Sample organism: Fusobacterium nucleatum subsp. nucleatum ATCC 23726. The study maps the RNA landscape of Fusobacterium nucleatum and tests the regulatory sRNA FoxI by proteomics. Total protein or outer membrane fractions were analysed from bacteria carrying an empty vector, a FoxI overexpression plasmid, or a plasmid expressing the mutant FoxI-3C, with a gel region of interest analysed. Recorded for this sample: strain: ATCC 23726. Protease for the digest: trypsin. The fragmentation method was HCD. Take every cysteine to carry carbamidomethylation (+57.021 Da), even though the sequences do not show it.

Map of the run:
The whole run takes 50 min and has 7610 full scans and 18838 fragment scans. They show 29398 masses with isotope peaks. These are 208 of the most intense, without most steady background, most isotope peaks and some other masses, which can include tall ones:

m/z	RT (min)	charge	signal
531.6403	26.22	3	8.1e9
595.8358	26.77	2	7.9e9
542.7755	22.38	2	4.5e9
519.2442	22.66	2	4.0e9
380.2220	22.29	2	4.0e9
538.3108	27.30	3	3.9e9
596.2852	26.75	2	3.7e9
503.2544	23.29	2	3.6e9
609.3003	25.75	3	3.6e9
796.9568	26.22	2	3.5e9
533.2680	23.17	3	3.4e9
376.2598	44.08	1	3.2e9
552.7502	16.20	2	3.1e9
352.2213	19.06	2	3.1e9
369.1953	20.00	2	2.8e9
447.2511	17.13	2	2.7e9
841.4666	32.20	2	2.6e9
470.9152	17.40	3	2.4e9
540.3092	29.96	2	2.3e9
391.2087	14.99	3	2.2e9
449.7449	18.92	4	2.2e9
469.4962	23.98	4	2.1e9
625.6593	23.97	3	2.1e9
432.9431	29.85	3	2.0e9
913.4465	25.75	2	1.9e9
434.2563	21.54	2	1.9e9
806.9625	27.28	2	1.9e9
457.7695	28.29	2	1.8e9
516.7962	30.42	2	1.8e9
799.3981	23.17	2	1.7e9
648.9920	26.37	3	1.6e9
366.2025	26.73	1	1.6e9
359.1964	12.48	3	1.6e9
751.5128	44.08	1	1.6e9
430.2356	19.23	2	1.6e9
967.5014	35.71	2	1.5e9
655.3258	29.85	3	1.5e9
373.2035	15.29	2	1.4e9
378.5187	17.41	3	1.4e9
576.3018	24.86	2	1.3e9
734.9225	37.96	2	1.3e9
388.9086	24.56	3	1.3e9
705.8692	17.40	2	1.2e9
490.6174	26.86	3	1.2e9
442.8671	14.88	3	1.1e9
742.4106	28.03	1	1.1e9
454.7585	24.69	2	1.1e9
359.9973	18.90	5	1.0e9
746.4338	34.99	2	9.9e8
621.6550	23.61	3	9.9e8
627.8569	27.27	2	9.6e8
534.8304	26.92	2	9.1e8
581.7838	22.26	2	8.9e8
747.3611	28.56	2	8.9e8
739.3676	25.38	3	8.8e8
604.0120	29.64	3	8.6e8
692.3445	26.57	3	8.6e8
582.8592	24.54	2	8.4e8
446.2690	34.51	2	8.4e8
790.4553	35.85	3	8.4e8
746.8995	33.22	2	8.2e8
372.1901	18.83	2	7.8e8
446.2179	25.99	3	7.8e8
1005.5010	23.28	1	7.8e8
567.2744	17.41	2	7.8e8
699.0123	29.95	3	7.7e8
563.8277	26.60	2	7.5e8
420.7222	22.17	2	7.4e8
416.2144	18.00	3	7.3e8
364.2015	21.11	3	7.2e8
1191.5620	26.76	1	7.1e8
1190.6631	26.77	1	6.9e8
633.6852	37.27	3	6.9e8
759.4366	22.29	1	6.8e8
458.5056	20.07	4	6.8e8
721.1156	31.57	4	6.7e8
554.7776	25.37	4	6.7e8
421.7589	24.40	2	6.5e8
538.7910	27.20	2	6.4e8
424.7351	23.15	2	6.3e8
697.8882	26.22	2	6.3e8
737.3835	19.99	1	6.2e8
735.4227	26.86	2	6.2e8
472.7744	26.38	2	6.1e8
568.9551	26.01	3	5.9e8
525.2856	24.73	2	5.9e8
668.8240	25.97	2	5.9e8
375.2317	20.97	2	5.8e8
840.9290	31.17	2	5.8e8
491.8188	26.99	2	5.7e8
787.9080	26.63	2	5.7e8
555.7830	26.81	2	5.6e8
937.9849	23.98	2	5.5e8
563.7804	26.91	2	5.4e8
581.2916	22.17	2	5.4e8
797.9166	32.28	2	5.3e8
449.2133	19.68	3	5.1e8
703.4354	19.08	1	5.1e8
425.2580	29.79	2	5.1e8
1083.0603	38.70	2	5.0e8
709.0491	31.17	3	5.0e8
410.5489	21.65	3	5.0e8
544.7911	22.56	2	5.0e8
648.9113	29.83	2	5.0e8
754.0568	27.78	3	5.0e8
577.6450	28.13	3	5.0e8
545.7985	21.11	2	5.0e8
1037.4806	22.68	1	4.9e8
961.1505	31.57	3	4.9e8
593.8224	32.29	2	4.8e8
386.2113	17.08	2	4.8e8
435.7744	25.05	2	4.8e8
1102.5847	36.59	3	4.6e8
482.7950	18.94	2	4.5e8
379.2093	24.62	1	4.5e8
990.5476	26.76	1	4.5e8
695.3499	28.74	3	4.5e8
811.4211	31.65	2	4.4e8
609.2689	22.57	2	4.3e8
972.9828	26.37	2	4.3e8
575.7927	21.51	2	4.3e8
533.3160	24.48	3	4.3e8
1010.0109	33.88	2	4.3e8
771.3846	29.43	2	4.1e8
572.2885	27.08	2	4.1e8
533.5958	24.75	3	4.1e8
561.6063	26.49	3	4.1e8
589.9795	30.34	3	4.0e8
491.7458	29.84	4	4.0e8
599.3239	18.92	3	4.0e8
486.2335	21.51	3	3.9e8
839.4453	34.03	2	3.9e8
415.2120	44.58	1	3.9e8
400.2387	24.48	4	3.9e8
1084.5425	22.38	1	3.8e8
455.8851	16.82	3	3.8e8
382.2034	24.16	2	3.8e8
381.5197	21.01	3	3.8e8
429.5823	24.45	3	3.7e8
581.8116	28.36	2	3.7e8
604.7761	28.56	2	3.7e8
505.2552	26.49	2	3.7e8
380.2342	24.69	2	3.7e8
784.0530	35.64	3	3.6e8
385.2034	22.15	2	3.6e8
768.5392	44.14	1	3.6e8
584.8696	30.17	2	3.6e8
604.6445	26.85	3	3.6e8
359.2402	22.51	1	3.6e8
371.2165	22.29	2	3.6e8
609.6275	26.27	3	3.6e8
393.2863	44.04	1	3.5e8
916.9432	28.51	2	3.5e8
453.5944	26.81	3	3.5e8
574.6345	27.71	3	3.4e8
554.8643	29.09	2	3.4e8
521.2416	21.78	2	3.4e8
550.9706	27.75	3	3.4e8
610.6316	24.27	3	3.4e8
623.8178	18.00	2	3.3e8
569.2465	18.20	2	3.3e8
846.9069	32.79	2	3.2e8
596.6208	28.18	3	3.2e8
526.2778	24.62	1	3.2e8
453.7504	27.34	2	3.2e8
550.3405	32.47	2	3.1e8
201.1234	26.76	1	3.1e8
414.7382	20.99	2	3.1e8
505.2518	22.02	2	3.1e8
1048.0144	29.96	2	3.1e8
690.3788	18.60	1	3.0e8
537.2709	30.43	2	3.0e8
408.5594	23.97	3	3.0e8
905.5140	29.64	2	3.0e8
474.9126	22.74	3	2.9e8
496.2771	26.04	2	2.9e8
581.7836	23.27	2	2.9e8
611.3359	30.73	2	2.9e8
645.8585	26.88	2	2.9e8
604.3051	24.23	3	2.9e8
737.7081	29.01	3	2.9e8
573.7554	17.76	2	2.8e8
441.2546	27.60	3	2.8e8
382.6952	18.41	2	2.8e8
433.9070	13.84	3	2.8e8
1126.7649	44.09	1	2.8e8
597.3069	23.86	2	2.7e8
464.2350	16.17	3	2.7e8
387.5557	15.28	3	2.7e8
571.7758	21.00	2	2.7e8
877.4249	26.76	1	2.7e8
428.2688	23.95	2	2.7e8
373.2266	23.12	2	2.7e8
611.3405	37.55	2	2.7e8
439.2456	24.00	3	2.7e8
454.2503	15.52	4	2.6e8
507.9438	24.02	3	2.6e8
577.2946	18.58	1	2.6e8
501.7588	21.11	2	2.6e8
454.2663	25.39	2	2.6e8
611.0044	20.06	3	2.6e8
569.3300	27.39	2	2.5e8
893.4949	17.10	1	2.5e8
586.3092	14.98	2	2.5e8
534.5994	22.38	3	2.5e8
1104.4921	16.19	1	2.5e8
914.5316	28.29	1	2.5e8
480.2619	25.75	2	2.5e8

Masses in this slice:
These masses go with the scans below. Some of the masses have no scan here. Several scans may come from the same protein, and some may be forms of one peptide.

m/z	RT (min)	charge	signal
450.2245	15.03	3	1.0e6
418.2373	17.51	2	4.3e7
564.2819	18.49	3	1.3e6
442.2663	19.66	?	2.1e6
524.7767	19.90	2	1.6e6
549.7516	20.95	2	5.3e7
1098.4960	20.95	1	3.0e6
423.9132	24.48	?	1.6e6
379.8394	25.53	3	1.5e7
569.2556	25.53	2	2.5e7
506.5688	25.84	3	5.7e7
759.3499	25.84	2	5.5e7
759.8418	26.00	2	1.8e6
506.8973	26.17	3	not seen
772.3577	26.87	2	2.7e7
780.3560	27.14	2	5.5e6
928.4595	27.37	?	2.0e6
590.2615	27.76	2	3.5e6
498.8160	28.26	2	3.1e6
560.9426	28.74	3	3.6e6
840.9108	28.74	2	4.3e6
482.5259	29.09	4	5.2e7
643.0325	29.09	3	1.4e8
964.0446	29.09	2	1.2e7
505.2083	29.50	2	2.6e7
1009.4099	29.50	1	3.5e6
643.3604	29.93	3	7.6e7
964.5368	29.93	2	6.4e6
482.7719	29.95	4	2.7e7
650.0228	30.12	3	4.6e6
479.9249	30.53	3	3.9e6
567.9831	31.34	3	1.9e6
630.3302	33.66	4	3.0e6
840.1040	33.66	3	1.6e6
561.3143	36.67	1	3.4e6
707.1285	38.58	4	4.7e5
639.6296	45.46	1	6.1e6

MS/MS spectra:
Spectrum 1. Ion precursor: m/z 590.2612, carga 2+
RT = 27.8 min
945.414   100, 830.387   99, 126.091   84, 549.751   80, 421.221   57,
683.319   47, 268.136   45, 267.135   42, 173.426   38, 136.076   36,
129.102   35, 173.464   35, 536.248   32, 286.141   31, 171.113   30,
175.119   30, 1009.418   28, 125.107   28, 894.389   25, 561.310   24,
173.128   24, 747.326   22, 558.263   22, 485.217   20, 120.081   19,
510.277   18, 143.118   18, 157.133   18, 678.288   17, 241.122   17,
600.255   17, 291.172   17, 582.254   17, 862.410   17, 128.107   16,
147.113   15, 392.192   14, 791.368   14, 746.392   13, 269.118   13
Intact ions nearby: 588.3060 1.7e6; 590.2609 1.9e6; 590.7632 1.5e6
Peak identities: y7-CH4SO (945.41), y6-CH4SO (830.39), y3-CH4SO (421.22), y5-CH4SO (683.32), b2-H2O (268.14), imm(Y) (136.08), y4-CH4SO (536.25), b2 (286.14), b1 (171.11), y1 (175.12), y7 (1009.42), y6 (894.39), y5 (747.33), p-CH4SO²⁺ (558.26), y3 (485.22), imm(F) (120.08), a1 (143.12), b5-NH3 (678.29), y4 (600.26), b2-NH3 (269.12)
Top hit: [+42.0106]-KDFFDYM[+15.9949]R
ID confidence: 90%
Other candidates: none
Protein: UDP-4-keto-6-deoxy-N-acetylglucosamine 4-aminotransferase (pseC, D5RFF7)

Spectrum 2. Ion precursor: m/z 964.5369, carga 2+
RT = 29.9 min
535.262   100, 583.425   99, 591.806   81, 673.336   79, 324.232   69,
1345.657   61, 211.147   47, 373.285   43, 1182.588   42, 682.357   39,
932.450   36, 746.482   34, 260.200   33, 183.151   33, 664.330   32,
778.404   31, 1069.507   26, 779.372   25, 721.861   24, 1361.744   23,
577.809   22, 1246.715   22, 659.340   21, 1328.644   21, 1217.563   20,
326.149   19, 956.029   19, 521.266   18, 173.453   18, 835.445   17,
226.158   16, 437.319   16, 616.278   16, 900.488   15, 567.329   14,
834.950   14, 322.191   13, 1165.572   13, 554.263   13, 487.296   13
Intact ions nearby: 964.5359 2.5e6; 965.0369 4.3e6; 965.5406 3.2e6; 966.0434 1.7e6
Peak identities: b9²⁺ (535.26), y5 (583.43), b10²⁺ (591.81), b11²⁺ (673.34), internal PIL (324.23), b11 (1345.66), internal PI (211.15), y3 (373.29), b10 (1182.59), b6 (682.36), b8 (932.45), y6 (746.48), y2 (260.20), internal PI-CO (183.15), b6-H2O (664.33), b13²⁺ (778.40), b9 (1069.51), b12²⁺ (721.86), y11 (1361.74), y10 (1246.72), b11-NH3 (1328.64), internal PNN (326.15), p-NH3²⁺ (956.03), b14²⁺ M+1 (835.45), b2 (226.16), y15²⁺ (900.49), b5 (567.33), b14²⁺ (834.95), b3-H2O (322.19), b10-NH3 (1165.57), internal PNNLN[+0.9840] (554.26), internal LYPI (487.30)
Top hit: KPNNLN[+0.9840]SYHLYPILLK
ID confidence: 99%
Other candidates: none
Protein: UDP-4-keto-6-deoxy-N-acetylglucosamine 4-aminotransferase (pseC, D5RFF7)

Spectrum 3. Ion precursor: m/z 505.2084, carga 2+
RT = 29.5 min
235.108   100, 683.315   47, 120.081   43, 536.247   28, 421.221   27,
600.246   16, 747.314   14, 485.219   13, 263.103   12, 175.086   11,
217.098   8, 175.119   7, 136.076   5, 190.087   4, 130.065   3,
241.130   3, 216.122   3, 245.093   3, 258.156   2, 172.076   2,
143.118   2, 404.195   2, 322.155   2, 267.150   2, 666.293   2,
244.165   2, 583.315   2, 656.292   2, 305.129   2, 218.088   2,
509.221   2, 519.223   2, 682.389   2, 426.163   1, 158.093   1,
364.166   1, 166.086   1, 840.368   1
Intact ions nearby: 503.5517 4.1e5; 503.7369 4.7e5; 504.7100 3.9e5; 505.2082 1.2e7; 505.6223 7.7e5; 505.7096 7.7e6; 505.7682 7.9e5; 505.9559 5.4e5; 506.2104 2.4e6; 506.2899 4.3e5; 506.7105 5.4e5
Relative to scan 1, this peptide measures about 170.11 Da lighter. The peaks in common include scan 1's y1, y3, y4 and y5.
Peak identities: a2 (235.11), y5-CH4SO (683.32), imm(F) (120.08), y4-CH4SO (536.25), y3-CH4SO (421.22), y4 (600.25), y5 (747.31), y3 (485.22), b2 (263.10), y1 (175.12), imm(Y) (136.08), b2-H2O (245.09), y2-CH4SO (258.16), y2 (322.16), y2-NH3 (305.13), y1-NH3 (158.09)
Top hit: DFFDYM[+15.9949]R
ID confidence: 99%
Other candidates: none
Protein: UDP-4-keto-6-deoxy-N-acetylglucosamine 4-aminotransferase (pseC, D5RFF7)

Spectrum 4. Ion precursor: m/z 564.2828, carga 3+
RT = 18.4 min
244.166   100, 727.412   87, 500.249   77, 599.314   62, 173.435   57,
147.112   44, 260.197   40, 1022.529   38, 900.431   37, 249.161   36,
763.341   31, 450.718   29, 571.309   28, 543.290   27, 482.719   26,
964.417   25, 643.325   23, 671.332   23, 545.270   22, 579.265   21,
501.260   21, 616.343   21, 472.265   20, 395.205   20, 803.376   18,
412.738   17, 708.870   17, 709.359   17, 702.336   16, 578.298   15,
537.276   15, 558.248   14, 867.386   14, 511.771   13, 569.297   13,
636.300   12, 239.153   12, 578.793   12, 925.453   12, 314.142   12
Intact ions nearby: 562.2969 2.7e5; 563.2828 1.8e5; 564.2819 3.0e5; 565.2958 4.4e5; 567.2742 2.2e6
Peak identities: b6 (727.41), b4 (500.25), b5 (599.31), y1 (147.11), b9-H2O (1022.53), y8-CH4SO (900.43), y8-CH4SO²⁺ (450.72), y8²⁺ (482.72), y8 (964.42), y7-CH4SO (803.38), b7²⁺ (412.74), y6-CH4SO (702.34), y7 (867.39), b9-H2O²⁺ (511.77), b2-NH3 (239.15)
Top hit: VRDEVKPTDDELM[+15.9949]K
ID confidence: 90%
Other candidates: none
Protein: peptidylprolyl isomerase (HMPREF0397_0661, D5RBS6)

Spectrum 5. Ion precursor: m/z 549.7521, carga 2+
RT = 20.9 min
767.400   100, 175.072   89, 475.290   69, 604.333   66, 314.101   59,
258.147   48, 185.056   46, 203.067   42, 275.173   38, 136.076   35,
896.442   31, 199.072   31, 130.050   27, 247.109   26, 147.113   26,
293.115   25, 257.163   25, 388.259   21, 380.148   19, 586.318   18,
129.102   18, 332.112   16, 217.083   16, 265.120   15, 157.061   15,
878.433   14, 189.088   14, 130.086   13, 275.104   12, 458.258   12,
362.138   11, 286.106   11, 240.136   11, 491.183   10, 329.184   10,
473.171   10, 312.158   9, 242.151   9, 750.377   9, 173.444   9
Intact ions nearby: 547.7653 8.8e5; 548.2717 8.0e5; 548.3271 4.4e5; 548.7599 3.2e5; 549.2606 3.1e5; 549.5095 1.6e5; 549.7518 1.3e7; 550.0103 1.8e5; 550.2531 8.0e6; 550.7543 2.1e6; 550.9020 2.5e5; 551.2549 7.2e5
Peak identities: y6 (767.40), a2 (175.07), y4 (475.29), y5 (604.33), b3-H2O (314.10), y2-NH3 (258.15), b2-H2O (185.06), b2 (203.07), y2 (275.17), imm(Y) (136.08), y7 (896.44), internal SE-H2O (199.07), y1 (147.11), internal EY (293.12), y2-H2O (257.16), y3 (388.26), internal SEY (380.15), y5-H2O (586.32), y1-H2O (129.10), b3 (332.11), internal SE (217.08), internal EY-CO (265.12), y7-H2O (878.43), internal SE-CO (189.09), y1-NH3 (130.09), internal EY-H2O (275.10), y4-NH3 (458.26), internal SEY-H2O (362.14), internal SLQ (329.18), internal LQ (242.15), y6-NH3 (750.38)
Top hit: DSEYESLQK
ID confidence: 99%
Other candidates: none
Protein: UDP-4-keto-6-deoxy-N-acetylglucosamine 4-aminotransferase (pseC, D5RFF7)

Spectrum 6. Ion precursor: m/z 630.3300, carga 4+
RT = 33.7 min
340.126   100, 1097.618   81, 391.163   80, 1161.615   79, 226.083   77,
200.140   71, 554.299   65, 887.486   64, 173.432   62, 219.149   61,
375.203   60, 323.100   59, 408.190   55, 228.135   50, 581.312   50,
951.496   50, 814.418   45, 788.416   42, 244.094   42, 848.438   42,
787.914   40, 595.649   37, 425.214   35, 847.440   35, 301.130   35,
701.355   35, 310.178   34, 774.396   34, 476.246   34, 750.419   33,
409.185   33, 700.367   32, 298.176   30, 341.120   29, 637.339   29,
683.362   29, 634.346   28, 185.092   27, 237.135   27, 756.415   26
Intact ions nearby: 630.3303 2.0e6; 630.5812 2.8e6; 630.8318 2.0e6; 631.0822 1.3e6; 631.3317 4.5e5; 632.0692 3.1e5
Peak identities: b3-H2O (340.13), y9-CH4SO (1097.62), y9 (1161.62), b2-H2O (226.08), y4 (554.30), y7-CH4SO (887.49), internal NIF (375.20), internal PFY (408.19), y9²⁺ (581.31), y6 (814.42), y12²⁺ M+1 (788.42), b2 (244.09), y12²⁺ (787.91), y2 (310.18), y7²⁺ (476.25), y6-CH4SO (750.42), y5-CH4SO (637.34), y16³⁺ (683.36), y15³⁺ (634.35)
Top hit: ENNIFVQVHYIPLHLM[+15.9949]PFYK
ID confidence: 90%
Other candidates: none
Protein: UDP-4-keto-6-deoxy-N-acetylglucosamine 4-aminotransferase (pseC, D5RFF7)

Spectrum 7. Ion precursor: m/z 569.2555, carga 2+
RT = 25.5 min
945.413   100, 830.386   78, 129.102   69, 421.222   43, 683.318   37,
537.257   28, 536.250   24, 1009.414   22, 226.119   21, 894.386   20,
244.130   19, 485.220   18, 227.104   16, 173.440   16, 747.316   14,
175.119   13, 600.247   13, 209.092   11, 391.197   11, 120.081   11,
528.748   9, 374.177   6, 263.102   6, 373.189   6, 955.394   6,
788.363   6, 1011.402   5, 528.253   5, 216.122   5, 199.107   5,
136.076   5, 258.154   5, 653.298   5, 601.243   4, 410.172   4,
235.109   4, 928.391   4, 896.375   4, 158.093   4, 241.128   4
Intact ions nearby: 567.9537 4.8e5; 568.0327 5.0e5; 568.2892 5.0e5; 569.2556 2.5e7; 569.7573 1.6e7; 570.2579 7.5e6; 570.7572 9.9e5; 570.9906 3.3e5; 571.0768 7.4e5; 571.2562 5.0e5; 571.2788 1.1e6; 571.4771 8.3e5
Against scan 1, the neutral mass is about 42.01 Da lighter. Recurring here: scan 1's y1, y3, y4, y5, y6 and y7. Shifted by that mass: that scan's b2 to 244.13.
Peak identities: y7-CH4SO (945.41), y6-CH4SO (830.39), y3-CH4SO (421.22), y5-CH4SO (683.32), p-CH4SO²⁺ (537.26), y4-CH4SO (536.25), y7 (1009.41), b2-H2O (226.12), y6 (894.39), b2 (244.13), y3 (485.22), b2-NH3 (227.10), y5 (747.32), y1 (175.12), y4 (600.25), b3 (391.20), imm(F) (120.08), b3-H2O (373.19), imm(Y) (136.08), b5 (653.30), internal DFF (410.17), y1-NH3 (158.09)
Top hit: KDFFDYM[+15.9949]R
ID confidence: 99%
Other candidates: none
Protein: UDP-4-keto-6-deoxy-N-acetylglucosamine 4-aminotransferase (pseC, D5RFF7)

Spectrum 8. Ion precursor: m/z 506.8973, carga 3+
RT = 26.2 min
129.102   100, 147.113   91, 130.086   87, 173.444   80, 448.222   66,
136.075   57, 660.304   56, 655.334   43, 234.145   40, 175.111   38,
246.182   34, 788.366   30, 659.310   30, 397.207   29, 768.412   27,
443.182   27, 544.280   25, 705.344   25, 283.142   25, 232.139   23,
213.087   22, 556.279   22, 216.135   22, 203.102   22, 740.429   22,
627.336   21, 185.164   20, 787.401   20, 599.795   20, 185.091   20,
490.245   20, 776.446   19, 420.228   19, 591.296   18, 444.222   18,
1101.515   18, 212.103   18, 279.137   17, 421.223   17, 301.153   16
Peak identities: y1-H2O (129.10), y1 (147.11), y1-NH3 (130.09), b4 (448.22), imm(Y) (136.08), b6 (660.30), y2 (234.15), y5 (659.31), y3 (397.21), y4 (544.28), b3-H2O (283.14), internal PN[+0.9840] (213.09), y2-H2O (216.14), internal PN[+0.9840]-CO (185.09), a4 (420.23), b3 (301.15)
Top hit: KGDFPN[+0.9840]AEDFYSK
ID confidence: 98%
Other candidates: none
Protein: UDP-4-keto-6-deoxy-N-acetylglucosamine 4-aminotransferase (pseC, D5RFF7)

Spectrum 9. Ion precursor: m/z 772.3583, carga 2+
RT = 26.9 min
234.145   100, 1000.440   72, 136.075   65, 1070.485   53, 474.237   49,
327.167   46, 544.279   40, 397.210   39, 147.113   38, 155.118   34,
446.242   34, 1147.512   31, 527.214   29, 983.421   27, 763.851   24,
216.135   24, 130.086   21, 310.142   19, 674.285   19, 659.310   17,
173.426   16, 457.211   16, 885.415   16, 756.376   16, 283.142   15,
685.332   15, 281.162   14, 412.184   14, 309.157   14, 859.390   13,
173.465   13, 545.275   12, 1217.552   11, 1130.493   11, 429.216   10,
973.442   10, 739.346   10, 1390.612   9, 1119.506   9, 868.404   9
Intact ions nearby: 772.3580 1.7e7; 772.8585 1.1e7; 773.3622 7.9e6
Against scan 8, this peptide measures about 25.03 Da heavier. The peaks in common include scan 8's y1, y2, y3, y4 and y5. Moved by the same mass: that scan's b6 to 685.33.
Peak identities: y2 (234.15), b9 (1000.44), imm(Y) (136.08), y9 (1070.49), b4 (474.24), b3 (327.17), y4 (544.28), y3 (397.21), y1 (147.11), b1 (155.12), a4 (446.24), b10 (1147.51), internal PNAED (527.21), b9-NH3 (983.42), p-NH3²⁺ (763.85), y2-H2O (216.14), y1-NH3 (130.09), b3-NH3 (310.14), internal PNAEDF (674.29), y5 (659.31), b4-NH3 (457.21), b8 (885.42), b7 (756.38), internal PNA (283.14), b6 (685.33), internal PNAE (412.18), b3-H2O (309.16), y7 (859.39), y10 (1217.55), b10-NH3 (1130.49), b7-NH3 (739.35)
Top hit: [+26.0157]-KGDFPNAEDFYSK
ID confidence: 90%
Other candidates: none
Protein: UDP-4-keto-6-deoxy-N-acetylglucosamine 4-aminotransferase (pseC, D5RFF7)

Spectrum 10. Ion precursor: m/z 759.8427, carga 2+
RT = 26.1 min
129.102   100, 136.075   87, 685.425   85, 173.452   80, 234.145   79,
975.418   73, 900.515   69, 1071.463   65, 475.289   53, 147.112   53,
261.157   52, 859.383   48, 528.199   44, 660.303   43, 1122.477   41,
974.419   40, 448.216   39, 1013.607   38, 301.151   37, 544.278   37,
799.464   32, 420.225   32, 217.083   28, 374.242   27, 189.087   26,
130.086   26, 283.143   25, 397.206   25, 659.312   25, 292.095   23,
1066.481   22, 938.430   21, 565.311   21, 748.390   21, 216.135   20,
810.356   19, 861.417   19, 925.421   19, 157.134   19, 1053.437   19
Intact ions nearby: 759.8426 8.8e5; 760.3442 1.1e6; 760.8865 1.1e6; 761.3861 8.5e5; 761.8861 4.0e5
The same neutral mass as scan 8, at another charge and at about the same time. Shared peaks include scan 8's b3, b4, b6, y1, y2, y3, y4 and y5.
Peak identities: y1-H2O (129.10), imm(Y) (136.08), y2 (234.15), b9 (975.42), y9 (1071.46), y1 (147.11), y7 (859.38), b6 (660.30), b10 (1122.48), y8 (974.42), b4 (448.22), b3 (301.15), y4 (544.28), a4 (420.23), y1-NH3 (130.09), b3-H2O (283.14), y3 (397.21), y5 (659.31), y2-H2O (216.14), y9-H2O (1053.44)
Top hit: KGDFPN[+0.9840]AEDFYSK
ID confidence: 99%
Other candidates: none
Protein: UDP-4-keto-6-deoxy-N-acetylglucosamine 4-aminotransferase (pseC, D5RFF7)

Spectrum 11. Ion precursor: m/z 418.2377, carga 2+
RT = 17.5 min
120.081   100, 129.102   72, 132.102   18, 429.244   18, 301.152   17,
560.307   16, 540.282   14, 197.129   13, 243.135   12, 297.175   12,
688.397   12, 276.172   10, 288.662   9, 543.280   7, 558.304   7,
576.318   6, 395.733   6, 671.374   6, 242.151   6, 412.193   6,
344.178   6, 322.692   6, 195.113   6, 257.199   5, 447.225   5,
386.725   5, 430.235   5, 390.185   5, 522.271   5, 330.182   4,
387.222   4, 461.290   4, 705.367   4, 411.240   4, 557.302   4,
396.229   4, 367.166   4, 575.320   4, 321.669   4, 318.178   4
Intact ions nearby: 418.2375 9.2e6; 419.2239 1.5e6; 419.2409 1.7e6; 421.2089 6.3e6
Peak identities: imm(F) (120.08), y1 (132.10), internal KGD (301.15), y5 (560.31), y2-NH3 (243.14), y6 (688.40), b2 (276.17), b5²⁺ (288.66), y5-NH3 (543.28), b5-H2O (558.30), b5 (576.32), y6-NH3 (671.37), y2-H2O (242.15), b6-NH3²⁺ (344.18), internal KK (257.20), b4 (461.29)
Top hit: FKKGDQL
ID confidence: 85%
Other candidates: none
Protein: UDP-4-keto-6-deoxy-N-acetylglucosamine 4-aminotransferase (pseC, D5RFF7)

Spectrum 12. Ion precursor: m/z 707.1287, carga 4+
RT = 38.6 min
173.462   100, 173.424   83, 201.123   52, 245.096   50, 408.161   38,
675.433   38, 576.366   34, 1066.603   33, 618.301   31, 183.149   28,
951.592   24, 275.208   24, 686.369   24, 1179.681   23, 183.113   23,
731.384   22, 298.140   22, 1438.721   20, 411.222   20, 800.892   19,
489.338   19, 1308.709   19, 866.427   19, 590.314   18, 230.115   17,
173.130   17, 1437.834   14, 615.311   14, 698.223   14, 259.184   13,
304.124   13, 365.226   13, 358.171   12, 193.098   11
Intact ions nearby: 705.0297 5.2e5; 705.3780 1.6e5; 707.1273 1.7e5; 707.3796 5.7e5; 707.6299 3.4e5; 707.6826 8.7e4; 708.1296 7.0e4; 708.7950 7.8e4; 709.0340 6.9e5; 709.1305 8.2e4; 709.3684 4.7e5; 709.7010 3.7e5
Peak identities: a2 (201.12), y6 (675.43), y5 (576.37), y9 (1066.60), y8 (951.59), y2 (275.21), y10 (1179.68), b3-H2O (298.14), b4-H2O (411.22), y4 (489.34), y11 (1308.71)
Top hit: EVSIPM[+15.9949]YPILTQEELDYIVSTIKK
ID confidence: 90%
Other candidates: none
Protein: UDP-4-keto-6-deoxy-N-acetylglucosamine 4-aminotransferase (pseC, D5RFF7)

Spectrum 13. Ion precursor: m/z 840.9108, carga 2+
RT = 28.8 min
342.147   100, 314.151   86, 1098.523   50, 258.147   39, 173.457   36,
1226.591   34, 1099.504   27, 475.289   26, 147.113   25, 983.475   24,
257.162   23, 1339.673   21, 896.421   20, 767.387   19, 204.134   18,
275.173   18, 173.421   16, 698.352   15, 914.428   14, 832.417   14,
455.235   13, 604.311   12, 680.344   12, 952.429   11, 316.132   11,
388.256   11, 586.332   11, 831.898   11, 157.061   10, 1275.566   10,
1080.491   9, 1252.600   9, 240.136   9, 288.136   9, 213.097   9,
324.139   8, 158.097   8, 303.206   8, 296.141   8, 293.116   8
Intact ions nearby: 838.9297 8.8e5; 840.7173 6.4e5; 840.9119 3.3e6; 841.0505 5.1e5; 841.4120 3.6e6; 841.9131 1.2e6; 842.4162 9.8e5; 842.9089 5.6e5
Against scan 5, this peptide measures about 582.32 Da heavier. The peaks in common include scan 5's y1, y2, y3, y4 and y6. Moved by the same mass: scan 5's b3 to 914.43 (b7 here).
Peak identities: b2 (342.15), a2 (314.15), y2-NH3 (258.15), y10 (1226.59), y4 (475.29), y1 (147.11), y8 (983.48), y2-H2O (257.16), y11 (1339.67), y7 (896.42), y6 (767.39), y2 (275.17), b5 (698.35), b7 (914.43), b3 (455.24), b5-H2O (680.34), y3 (388.26), p-H2O²⁺ (831.90), b10-H2O (1275.57), y9-H2O (1080.49), b2-H2O (324.14), internal EY (293.12)
Top hit: [+26.0157]-EWLKDSEYESLQK
ID confidence: 90%
Other candidates: none
Protein: UDP-4-keto-6-deoxy-N-acetylglucosamine 4-aminotransferase (pseC, D5RFF7)

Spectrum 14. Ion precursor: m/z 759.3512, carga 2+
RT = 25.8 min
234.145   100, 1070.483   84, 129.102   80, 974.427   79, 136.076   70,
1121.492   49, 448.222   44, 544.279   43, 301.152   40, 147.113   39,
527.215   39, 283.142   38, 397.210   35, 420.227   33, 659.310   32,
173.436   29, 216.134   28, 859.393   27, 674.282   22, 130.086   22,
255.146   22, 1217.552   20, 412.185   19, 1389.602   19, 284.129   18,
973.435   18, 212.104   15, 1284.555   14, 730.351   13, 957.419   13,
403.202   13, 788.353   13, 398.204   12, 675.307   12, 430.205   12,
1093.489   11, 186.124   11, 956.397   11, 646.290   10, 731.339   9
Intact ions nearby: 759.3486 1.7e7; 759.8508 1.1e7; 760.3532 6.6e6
Relative to scan 8, this peptide measures about 0.98 Da lighter. The peaks in common include scan 8's b3, b4, y1, y2, y3 and y4. Shifted by that mass: scan 8's b6 to 659.31.
Peak identities: y2 (234.15), y9 (1070.48), y1-H2O (129.10), b9 (974.43), imm(Y) (136.08), b10 (1121.49), b4 (448.22), y4 (544.28), b3 (301.15), y1 (147.11), internal PNAED (527.22), b3-H2O (283.14), y3 (397.21), a4 (420.23), b6 (659.31), y2-H2O (216.13), b8 (859.39), internal PNAEDF (674.28), y1-NH3 (130.09), y10 (1217.55), internal PNAE (412.19), y12 (1389.60), b3-NH3 (284.13), y8 (973.44), internal PN (212.10), b11 (1284.56), b7 (730.35), y6 (788.35), b8²⁺ (430.21), b2 (186.12)
Top hit: KGDFPNAEDFYSK
ID confidence: 99%
Other candidates: none
Protein: UDP-4-keto-6-deoxy-N-acetylglucosamine 4-aminotransferase (pseC, D5RFF7)

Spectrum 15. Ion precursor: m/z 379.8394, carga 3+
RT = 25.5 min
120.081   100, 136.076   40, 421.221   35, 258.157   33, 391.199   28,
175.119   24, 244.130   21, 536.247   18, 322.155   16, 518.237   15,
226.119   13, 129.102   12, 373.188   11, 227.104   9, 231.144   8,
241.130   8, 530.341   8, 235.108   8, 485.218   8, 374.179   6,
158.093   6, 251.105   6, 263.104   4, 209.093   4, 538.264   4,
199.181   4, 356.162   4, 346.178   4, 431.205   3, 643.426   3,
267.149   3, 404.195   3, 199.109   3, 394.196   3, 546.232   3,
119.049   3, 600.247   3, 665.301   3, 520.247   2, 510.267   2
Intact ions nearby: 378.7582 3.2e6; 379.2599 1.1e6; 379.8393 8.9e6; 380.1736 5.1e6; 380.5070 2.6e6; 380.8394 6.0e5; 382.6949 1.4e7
The same neutral mass as scan 7, in a different charge state and at about the same time. The peaks in common include that scan's b2, b3, y1, y3 and y4.
Peak identities: imm(F) (120.08), imm(Y) (136.08), y3-CH4SO (421.22), y2-CH4SO (258.16), b3 (391.20), y1 (175.12), b2 (244.13), y4-CH4SO (536.25), y2 (322.16), b2-H2O (226.12), b3-H2O (373.19), b2-NH3 (227.10), internal DF-CO (235.11), y3 (485.22), y1-NH3 (158.09), internal DF (263.10), b4 (538.26), y4 (600.25)
Top hit: KDFFDYM[+15.9949]R
ID confidence: 99%
Other candidates: none
Protein: UDP-4-keto-6-deoxy-N-acetylglucosamine 4-aminotransferase (pseC, D5RFF7)

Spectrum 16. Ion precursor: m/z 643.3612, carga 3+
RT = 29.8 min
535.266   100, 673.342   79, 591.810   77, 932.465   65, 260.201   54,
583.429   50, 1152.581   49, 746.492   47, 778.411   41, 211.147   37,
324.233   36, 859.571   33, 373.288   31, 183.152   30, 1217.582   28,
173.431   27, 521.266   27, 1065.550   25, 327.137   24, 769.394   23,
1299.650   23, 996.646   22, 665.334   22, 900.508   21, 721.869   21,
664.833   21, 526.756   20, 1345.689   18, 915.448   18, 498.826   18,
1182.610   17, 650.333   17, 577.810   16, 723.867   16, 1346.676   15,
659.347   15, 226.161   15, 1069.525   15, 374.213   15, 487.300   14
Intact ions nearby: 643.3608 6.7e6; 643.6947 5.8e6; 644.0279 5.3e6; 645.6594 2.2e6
Peak identities: b9²⁺ (535.27), b11²⁺ (673.34), b10²⁺ (591.81), b8 (932.47), y2 (260.20), y5 (583.43), y6 (746.49), b13²⁺ (778.41), internal PI (211.15), internal PIL (324.23), y7 (859.57), y3 (373.29), internal PI-CO (183.15), internal PNN[+0.9840] (327.14), b7 (769.39), y8 (996.65), b6-NH3 (665.33), y15²⁺ (900.51), b12²⁺ (721.87), b11-NH3²⁺ (664.83), b9-NH3²⁺ (526.76), y8²⁺ (498.83), b10 (1182.61), b2 (226.16), b9 (1069.53), internal LYP (374.21), internal LYPI (487.30)
Top hit: KPNN[+0.9840]LNSYHLYPILLK
ID confidence: 35%
Other candidates: KPN[+0.9840]NLNSYHLYPILLK, probability 35%; KPNNLN[+0.9840]SYHLYPILLK, probability 20%
The peaks do not settle the modification site.
Protein: UDP-4-keto-6-deoxy-N-acetylglucosamine 4-aminotransferase (pseC, D5RFF7)

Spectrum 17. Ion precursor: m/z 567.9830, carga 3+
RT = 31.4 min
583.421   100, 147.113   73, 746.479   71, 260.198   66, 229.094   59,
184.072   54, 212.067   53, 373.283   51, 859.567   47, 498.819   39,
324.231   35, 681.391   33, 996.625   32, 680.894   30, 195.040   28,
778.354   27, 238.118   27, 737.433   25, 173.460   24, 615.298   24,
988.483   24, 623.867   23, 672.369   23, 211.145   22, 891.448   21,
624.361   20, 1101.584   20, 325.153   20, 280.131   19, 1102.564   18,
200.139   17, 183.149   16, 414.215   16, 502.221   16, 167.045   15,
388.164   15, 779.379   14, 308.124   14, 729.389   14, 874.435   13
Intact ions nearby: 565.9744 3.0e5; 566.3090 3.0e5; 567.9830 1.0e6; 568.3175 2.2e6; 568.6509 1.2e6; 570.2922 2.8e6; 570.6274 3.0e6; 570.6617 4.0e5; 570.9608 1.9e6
Against scan 2, this peptide measures about 226.13 Da lighter. The peaks in common include scan 2's y2, y3, y5 and y6.
Peak identities: y5 (583.42), y1 (147.11), y6 (746.48), y2 (260.20), b2 (229.09), b2-NH3 (212.07), y3 (373.28), y7 (859.57), y8²⁺ (498.82), internal PIL (324.23), y11²⁺ M+1 (681.39), y8 (996.63), y11²⁺ (680.89), y12²⁺ (737.43), y10²⁺ (623.87), y11-NH3²⁺ (672.37), internal PI (211.15), b3-NH3 (325.15), internal PI-CO (183.15), internal YHL (414.22), internal SYH (388.16)
Top hit: NNLNSYHLYPILLK
ID confidence: 99%
Other candidates: none
Protein: UDP-4-keto-6-deoxy-N-acetylglucosamine 4-aminotransferase (pseC, D5RFF7)

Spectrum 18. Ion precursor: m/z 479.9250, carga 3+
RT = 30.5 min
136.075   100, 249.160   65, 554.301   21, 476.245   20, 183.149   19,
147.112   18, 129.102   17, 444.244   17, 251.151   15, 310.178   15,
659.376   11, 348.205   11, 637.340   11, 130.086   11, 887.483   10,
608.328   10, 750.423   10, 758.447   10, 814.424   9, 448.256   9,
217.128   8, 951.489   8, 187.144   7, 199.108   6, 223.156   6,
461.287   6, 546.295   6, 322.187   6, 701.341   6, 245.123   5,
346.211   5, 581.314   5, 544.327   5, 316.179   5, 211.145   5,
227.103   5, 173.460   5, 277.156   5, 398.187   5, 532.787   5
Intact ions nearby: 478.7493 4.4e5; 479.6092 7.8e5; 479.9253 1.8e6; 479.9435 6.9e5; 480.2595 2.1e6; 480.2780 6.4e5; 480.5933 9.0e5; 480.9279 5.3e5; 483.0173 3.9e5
Compared with scan 6, this peptide measures about 1080.54 Da lighter. Recurring here: that scan's y2, y4, y6, y7²⁺ and y9²⁺.
Peak identities: imm(Y) (136.08), a2 (249.16), y4 (554.30), y7²⁺ (476.25), internal IP-CO (183.15), y1 (147.11), y1-H2O (129.10), y7-CH4SO²⁺ (444.24), internal LH (251.15), y2 (310.18), internal PLH (348.21), y5-CH4SO (637.34), y1-NH3 (130.09), y7-CH4SO (887.48), internal PLHLM[+15.9949] (608.33), y6-CH4SO (750.42), y6 (814.42), y7 (951.49), internal LH-CO (223.16), internal IPLH (461.29), y5 (701.34), a3 (346.21), y9²⁺ (581.31), internal IP (211.15), b2 (277.16), internal HLM[+15.9949] (398.19), y8²⁺ (532.79)
Top hit: YIPLHLM[+15.9949]PFYK
ID confidence: 99%
Other candidates: none
Protein: UDP-4-keto-6-deoxy-N-acetylglucosamine 4-aminotransferase (pseC, D5RFF7)

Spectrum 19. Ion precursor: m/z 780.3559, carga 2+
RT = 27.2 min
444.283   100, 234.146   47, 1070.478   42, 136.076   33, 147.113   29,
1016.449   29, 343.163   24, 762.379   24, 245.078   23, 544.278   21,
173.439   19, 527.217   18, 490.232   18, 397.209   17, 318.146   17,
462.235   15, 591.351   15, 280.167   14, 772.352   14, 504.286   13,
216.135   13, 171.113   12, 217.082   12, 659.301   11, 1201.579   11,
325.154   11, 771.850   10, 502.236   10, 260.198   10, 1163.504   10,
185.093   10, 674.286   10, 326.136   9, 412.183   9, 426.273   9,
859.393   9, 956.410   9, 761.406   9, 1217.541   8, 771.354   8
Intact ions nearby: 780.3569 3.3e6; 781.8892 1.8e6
Against scan 14, this peptide measures about 42.01 Da heavier. Shared peaks include scan 14's y1, y2, y3, y4, y9 and y10. Shifted by that mass: that scan's b3 to 343.16, b4 to 490.23, b7 to 772.35, b9 to 1016.45, b10 to 1163.50.
Peak identities: y2 (234.15), y9 (1070.48), imm(Y) (136.08), y1 (147.11), b9 (1016.45), b3 (343.16), internal ED (245.08), y4 (544.28), b4 (490.23), y3 (397.21), a4 (462.24), b7 (772.35), y2-H2O (216.14), b1 (171.11), internal ED-CO (217.08), y5 (659.30), b3-H2O (325.15), p-NH3²⁺ (771.85), b10 (1163.50), b3-NH3 (326.14), internal PNAE (412.18), y7 (859.39), y8-NH3 (956.41), y10 (1217.54), p-H2O²⁺ (771.35)
Top hit: [+42.0106]-KGDFPNAEDFYSK
ID confidence: 90%
Other candidates: none
Protein: UDP-4-keto-6-deoxy-N-acetylglucosamine 4-aminotransferase (pseC, D5RFF7)

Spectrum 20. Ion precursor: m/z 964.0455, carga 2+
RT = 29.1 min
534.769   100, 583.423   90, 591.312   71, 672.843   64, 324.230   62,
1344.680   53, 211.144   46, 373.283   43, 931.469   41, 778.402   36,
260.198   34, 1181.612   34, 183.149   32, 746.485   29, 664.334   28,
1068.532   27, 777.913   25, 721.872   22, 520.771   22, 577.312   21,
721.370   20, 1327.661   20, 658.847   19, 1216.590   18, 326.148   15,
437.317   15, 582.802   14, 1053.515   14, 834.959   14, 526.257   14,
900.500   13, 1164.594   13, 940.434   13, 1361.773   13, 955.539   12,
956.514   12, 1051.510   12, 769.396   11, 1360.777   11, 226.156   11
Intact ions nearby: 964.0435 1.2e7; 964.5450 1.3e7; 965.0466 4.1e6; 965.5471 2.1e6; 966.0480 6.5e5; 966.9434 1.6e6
Against scan 2, the neutral mass is about 0.98 Da lighter. Recurring here: that scan's b2, y2, y3, y5 and y6. Shifted by that mass, divided by the ion's charge: that scan's b8 to 931.47, b9 to 1068.53, b9²⁺ to 534.77, b10 to 1181.61, b10²⁺ to 591.31.
Peak identities: b9²⁺ (534.77), y5 (583.42), b10²⁺ (591.31), b11²⁺ (672.84), internal PIL (324.23), b11 (1344.68), internal PI (211.14), y3 (373.28), b8 (931.47), y2 (260.20), b10 (1181.61), internal PI-CO (183.15), y6 (746.49), b9 (1068.53), b13²⁺ (777.91), b12²⁺ M+1 (721.87), b12²⁺ (721.37), b11-NH3 (1327.66), internal PNN (326.15), internal PILL (437.32), b10-NH3²⁺ (582.80), b9-NH3²⁺ (526.26), b10-NH3 (1164.59), y11 M+1 (1361.77), p-NH3²⁺ (955.54), b9-NH3 (1051.51), b13-NH3²⁺ (769.40), y11 (1360.78), b2 (226.16)
Top hit: KPNNLNSYHLYPILLK
ID confidence: 99%
Other candidates: none
Protein: UDP-4-keto-6-deoxy-N-acetylglucosamine 4-aminotransferase (pseC, D5RFF7)

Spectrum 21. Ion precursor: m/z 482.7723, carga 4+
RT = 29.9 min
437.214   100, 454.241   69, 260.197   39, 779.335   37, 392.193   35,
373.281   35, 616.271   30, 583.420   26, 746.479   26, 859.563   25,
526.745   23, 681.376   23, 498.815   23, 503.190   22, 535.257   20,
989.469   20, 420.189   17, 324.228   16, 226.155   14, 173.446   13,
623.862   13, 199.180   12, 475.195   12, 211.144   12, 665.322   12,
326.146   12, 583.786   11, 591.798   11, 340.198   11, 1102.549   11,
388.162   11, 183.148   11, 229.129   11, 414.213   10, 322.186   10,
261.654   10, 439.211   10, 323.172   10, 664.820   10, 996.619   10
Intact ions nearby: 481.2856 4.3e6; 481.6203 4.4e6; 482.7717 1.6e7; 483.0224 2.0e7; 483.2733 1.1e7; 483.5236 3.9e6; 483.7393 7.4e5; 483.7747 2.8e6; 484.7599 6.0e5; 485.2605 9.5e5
The same neutral mass as scan 2, at another charge and at about the same time. Shared peaks include that scan's b2, b9²⁺, b10²⁺, y2, y3, y5 and y6.
Peak identities: b4-NH3 (437.21), b4 (454.24), y2 (260.20), y3 (373.28), y5 (583.42), y6 (746.48), y7 (859.56), b9-NH3²⁺ (526.75), y11²⁺ (681.38), y8²⁺ (498.82), internal N[+0.9840]SYH (503.19), b9²⁺ (535.26), internal PIL (324.23), b2 (226.16), y10²⁺ (623.86), internal PI (211.14), b6-NH3 (665.32), internal PNN (326.15), b10²⁺ (591.80), b3 (340.20), internal SYH (388.16), internal PI-CO (183.15), internal YHL (414.21), b3-H2O (322.19), b3-NH3 (323.17), b11-NH3²⁺ (664.82), y8 (996.62)
Top hit: KPNNLN[+0.9840]SYHLYPILLK
ID confidence: 99%
Other candidates: none
Protein: UDP-4-keto-6-deoxy-N-acetylglucosamine 4-aminotransferase (pseC, D5RFF7)

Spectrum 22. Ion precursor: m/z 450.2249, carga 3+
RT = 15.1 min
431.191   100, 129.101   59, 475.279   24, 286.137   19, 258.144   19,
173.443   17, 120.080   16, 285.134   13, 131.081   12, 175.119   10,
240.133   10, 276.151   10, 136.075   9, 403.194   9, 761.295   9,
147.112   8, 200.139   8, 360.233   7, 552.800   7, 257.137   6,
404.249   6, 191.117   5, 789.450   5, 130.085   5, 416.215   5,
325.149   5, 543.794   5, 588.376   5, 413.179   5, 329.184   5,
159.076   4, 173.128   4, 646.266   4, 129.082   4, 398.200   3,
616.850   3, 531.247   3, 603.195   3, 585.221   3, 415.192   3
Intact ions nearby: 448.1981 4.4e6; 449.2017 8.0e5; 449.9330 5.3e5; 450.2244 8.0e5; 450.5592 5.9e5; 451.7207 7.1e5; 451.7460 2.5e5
Peak identities: y1-H2O (129.10), y4 (475.28), y2-H2O (258.14), a2 (131.08), y2 (276.15), b7 (761.30), y1 (147.11), y3 (404.25), y1-NH3 (130.09), b4 (416.22), y5 (588.38), internal AKE (329.18), b2 (159.08), b6 (646.27), b4-H2O (398.20), b5 (531.25)
Top hit: SAKEDDDLAKEK
ID confidence: 99%
Other candidates: none
Protein: peptidylprolyl isomerase (HMPREF0397_0661, D5RBS6)

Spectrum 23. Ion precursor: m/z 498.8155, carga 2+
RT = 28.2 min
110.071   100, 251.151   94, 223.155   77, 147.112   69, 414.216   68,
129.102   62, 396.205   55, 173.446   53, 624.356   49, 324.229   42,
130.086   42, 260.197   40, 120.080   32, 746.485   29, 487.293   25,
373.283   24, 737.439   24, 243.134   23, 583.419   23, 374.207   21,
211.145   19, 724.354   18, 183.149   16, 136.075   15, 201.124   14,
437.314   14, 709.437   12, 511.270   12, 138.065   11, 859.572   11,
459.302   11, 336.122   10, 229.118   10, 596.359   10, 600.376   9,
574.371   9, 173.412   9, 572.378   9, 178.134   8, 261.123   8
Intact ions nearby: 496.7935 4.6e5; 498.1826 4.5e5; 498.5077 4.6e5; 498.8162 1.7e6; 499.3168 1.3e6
Relative to scan 17, the neutral mass is about 705.31 Da lighter. Shared peaks include that scan's y1, y2, y3, y5, y6 and y7.
Peak identities: imm(H) (110.07), b2 (251.15), a2 (223.16), y1 (147.11), b3 (414.22), y1-H2O (129.10), b3-H2O (396.21), b5 (624.36), internal PIL (324.23), y1-NH3 (130.09), y2 (260.20), y6 (746.49), internal LYPI (487.29), y3 (373.28), b6 (737.44), y5 (583.42), internal LYP (374.21), internal PI (211.15), internal PI-CO (183.15), imm(Y) (136.08), internal PILL (437.31), b4 (511.27), y7 (859.57), a5 (596.36), internal YP (261.12)
Top hit: HLYPILLK
ID confidence: 99%
Other candidates: none
Protein: UDP-4-keto-6-deoxy-N-acetylglucosamine 4-aminotransferase (pseC, D5RFF7)

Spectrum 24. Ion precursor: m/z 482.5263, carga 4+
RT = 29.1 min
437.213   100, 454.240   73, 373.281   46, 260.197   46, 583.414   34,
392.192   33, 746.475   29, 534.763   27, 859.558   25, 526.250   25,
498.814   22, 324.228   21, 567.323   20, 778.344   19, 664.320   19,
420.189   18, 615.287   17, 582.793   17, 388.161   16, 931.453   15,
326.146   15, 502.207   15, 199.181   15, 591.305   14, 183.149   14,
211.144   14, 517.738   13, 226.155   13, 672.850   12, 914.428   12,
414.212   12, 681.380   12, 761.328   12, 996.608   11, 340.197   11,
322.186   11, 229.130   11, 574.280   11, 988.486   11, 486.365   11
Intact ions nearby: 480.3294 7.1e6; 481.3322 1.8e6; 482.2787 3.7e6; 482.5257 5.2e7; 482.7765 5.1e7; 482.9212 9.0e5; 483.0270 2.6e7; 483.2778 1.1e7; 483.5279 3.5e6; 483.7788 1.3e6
The same neutral mass as scan 20, at another charge and at about the same time. The peaks in common include that scan's b8, b9²⁺, b10²⁺, b11²⁺, y2, y3, y5 and y6.
Peak identities: b4-NH3 (437.21), b4 (454.24), y3 (373.28), y2 (260.20), y5 (583.41), y6 (746.48), b9²⁺ (534.76), y7 (859.56), b9-NH3²⁺ (526.25), y8²⁺ (498.81), internal PIL (324.23), b5 (567.32), b11-NH3²⁺ (664.32), b10-NH3²⁺ (582.79), internal SYH (388.16), b8 (931.45), internal PNN (326.15), b10²⁺ (591.31), internal PI-CO (183.15), internal PI (211.14), b2 (226.16), b11²⁺ (672.85), b8-NH3 (914.43), internal YHL (414.21), b6 (681.38), y8 (996.61), b3 (340.20), b3-H2O (322.19), y4 (486.37)
Top hit: KPNNLNSYHLYPILLK
ID confidence: 99%
Other candidates: none
Protein: UDP-4-keto-6-deoxy-N-acetylglucosamine 4-aminotransferase (pseC, D5RFF7)

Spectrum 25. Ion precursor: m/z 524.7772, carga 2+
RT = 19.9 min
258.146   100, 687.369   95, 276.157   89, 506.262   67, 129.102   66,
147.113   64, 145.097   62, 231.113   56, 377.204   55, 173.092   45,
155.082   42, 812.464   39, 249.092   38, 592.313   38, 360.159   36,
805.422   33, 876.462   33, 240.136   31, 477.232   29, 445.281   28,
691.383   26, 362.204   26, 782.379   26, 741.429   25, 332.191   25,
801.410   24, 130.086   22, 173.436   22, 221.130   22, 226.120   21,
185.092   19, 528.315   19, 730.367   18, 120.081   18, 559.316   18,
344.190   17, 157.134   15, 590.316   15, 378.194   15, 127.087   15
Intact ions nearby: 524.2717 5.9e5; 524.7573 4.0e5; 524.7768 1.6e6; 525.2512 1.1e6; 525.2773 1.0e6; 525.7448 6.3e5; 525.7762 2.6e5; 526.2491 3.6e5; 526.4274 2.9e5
Peak identities: y2-NH3 (258.15), y1-H2O (129.10), y1 (147.11), a2 (145.10), b2 (173.09), b2-H2O (155.08), y8-CH4SO (812.46), y5 (592.31), y7 (805.42), y8 (876.46), y4 (445.28), y6 (691.38), y7-CH4SO (741.43), y3 (332.19), y1-NH3 (130.09), b3-H2O (226.12), y5-CH4SO (528.32)
Top hit: ATANVM[+15.9949]LGQK
ID confidence: 99%
Other candidates: none
Protein: peptidylprolyl isomerase (HMPREF0397_0661, D5RBS6)

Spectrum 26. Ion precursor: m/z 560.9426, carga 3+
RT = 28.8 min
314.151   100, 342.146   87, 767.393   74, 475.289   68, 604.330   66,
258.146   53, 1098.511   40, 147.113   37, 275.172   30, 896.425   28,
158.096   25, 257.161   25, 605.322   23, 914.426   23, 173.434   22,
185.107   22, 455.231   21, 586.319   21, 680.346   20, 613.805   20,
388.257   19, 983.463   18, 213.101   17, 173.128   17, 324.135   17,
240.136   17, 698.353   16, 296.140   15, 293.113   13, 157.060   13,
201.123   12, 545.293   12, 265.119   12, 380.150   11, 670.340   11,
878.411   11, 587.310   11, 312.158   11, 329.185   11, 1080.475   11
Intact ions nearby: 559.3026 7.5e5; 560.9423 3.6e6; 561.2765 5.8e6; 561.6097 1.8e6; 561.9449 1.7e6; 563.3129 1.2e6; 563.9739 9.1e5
Same neutral mass as scan 13, at another charge and at about the same time. Shared peaks include that scan's b7, y1, y2, y3, y4, y6, y7 and y8.
Peak identities: a2 (314.15), b2 (342.15), y6 (767.39), y4 (475.29), y5 (604.33), y2-NH3 (258.15), y9 (1098.51), y1 (147.11), y2 (275.17), y7 (896.43), y2-H2O (257.16), b7 (914.43), b3 (455.23), y5-H2O (586.32), b5-H2O (680.35), y10²⁺ (613.81), y3 (388.26), y8 (983.46), internal SL-CO (173.13), b2-H2O (324.14), b5 (698.35), internal EY (293.11), internal SL (201.12), internal EY-CO (265.12), y11²⁺ (670.34), y7-H2O (878.41), y5-NH3 (587.31), internal SLQ (329.19), y9-H2O (1080.48)
Top hit: [+26.0157]-EWLKDSEYESLQK
ID confidence: 90%
Other candidates: none
Protein: UDP-4-keto-6-deoxy-N-acetylglucosamine 4-aminotransferase (pseC, D5RFF7)

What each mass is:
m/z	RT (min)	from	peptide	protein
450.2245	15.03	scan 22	SAKEDDDLAKEK	peptidylprolyl isomerase (D5RBS6)
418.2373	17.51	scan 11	FKKGDQL	pseC
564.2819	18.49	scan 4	VRDEVKPTDDELM[+15.9949]K	peptidylprolyl isomerase (D5RBS6)
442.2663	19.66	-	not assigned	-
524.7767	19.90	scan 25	ATANVM[+15.9949]LGQK	peptidylprolyl isomerase (D5RBS6)
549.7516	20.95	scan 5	DSEYESLQK	pseC
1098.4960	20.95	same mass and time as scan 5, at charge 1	DSEYESLQK	pseC
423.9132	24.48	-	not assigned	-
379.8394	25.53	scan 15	KDFFDYM[+15.9949]R	pseC
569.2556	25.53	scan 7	KDFFDYM[+15.9949]R	pseC
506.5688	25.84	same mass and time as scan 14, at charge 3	KGDFPNAEDFYSK	pseC
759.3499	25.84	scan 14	KGDFPNAEDFYSK	pseC
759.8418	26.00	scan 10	KGDFPN[+0.9840]AEDFYSK	pseC
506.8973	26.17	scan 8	KGDFPN[+0.9840]AEDFYSK	pseC
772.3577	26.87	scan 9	[+26.0157]-KGDFPNAEDFYSK	pseC
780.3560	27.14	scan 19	[+42.0106]-KGDFPNAEDFYSK	pseC
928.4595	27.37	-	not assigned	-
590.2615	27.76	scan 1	[+42.0106]-KDFFDYM[+15.9949]R	pseC
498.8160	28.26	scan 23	HLYPILLK	pseC
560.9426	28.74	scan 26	[+26.0157]-EWLKDSEYESLQK	pseC
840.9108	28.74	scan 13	[+26.0157]-EWLKDSEYESLQK	pseC
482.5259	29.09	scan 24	KPNNLNSYHLYPILLK	pseC
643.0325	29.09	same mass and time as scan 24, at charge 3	KPNNLNSYHLYPILLK	pseC
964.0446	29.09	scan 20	KPNNLNSYHLYPILLK	pseC
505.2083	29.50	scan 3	DFFDYM[+15.9949]R	pseC
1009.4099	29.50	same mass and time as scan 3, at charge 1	DFFDYM[+15.9949]R	pseC
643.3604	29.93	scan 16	KPNN[+0.9840]LNSYHLYPILLK (site uncertain)	pseC
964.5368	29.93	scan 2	KPNNLN[+0.9840]SYHLYPILLK	pseC
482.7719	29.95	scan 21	KPNNLN[+0.9840]SYHLYPILLK	pseC
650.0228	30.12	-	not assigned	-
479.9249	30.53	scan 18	YIPLHLM[+15.9949]PFYK	pseC
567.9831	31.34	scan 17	NNLNSYHLYPILLK	pseC
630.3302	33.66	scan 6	ENNIFVQVHYIPLHLM[+15.9949]PFYK	pseC
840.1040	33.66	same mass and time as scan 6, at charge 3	ENNIFVQVHYIPLHLM[+15.9949]PFYK	pseC
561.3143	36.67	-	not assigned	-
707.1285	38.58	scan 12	EVSIPM[+15.9949]YPILTQEELDYIVSTIKK	pseC
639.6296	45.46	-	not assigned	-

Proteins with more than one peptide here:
- Scans 1, 2, 3, 5, 6, 7, 8, 9, 10, 11, 12, 13, 14, 15, 16, 17, 18, 19, 20, 21, 23, 24 and 26: 12 peptides of UDP-4-keto-6-deoxy-N-acetylglucosamine 4-aminotransferase (pseC, D5RFF7). These scans cover residues 289-317, 323-350 and 357-400 of its 400 residues.
- Scans 4, 22 and 25: 3 peptides of peptidylprolyl isomerase (HMPREF0397_0661, D5RBS6). These scans cover residues 241-250, 302-315 and 341-352 of its 563 residues.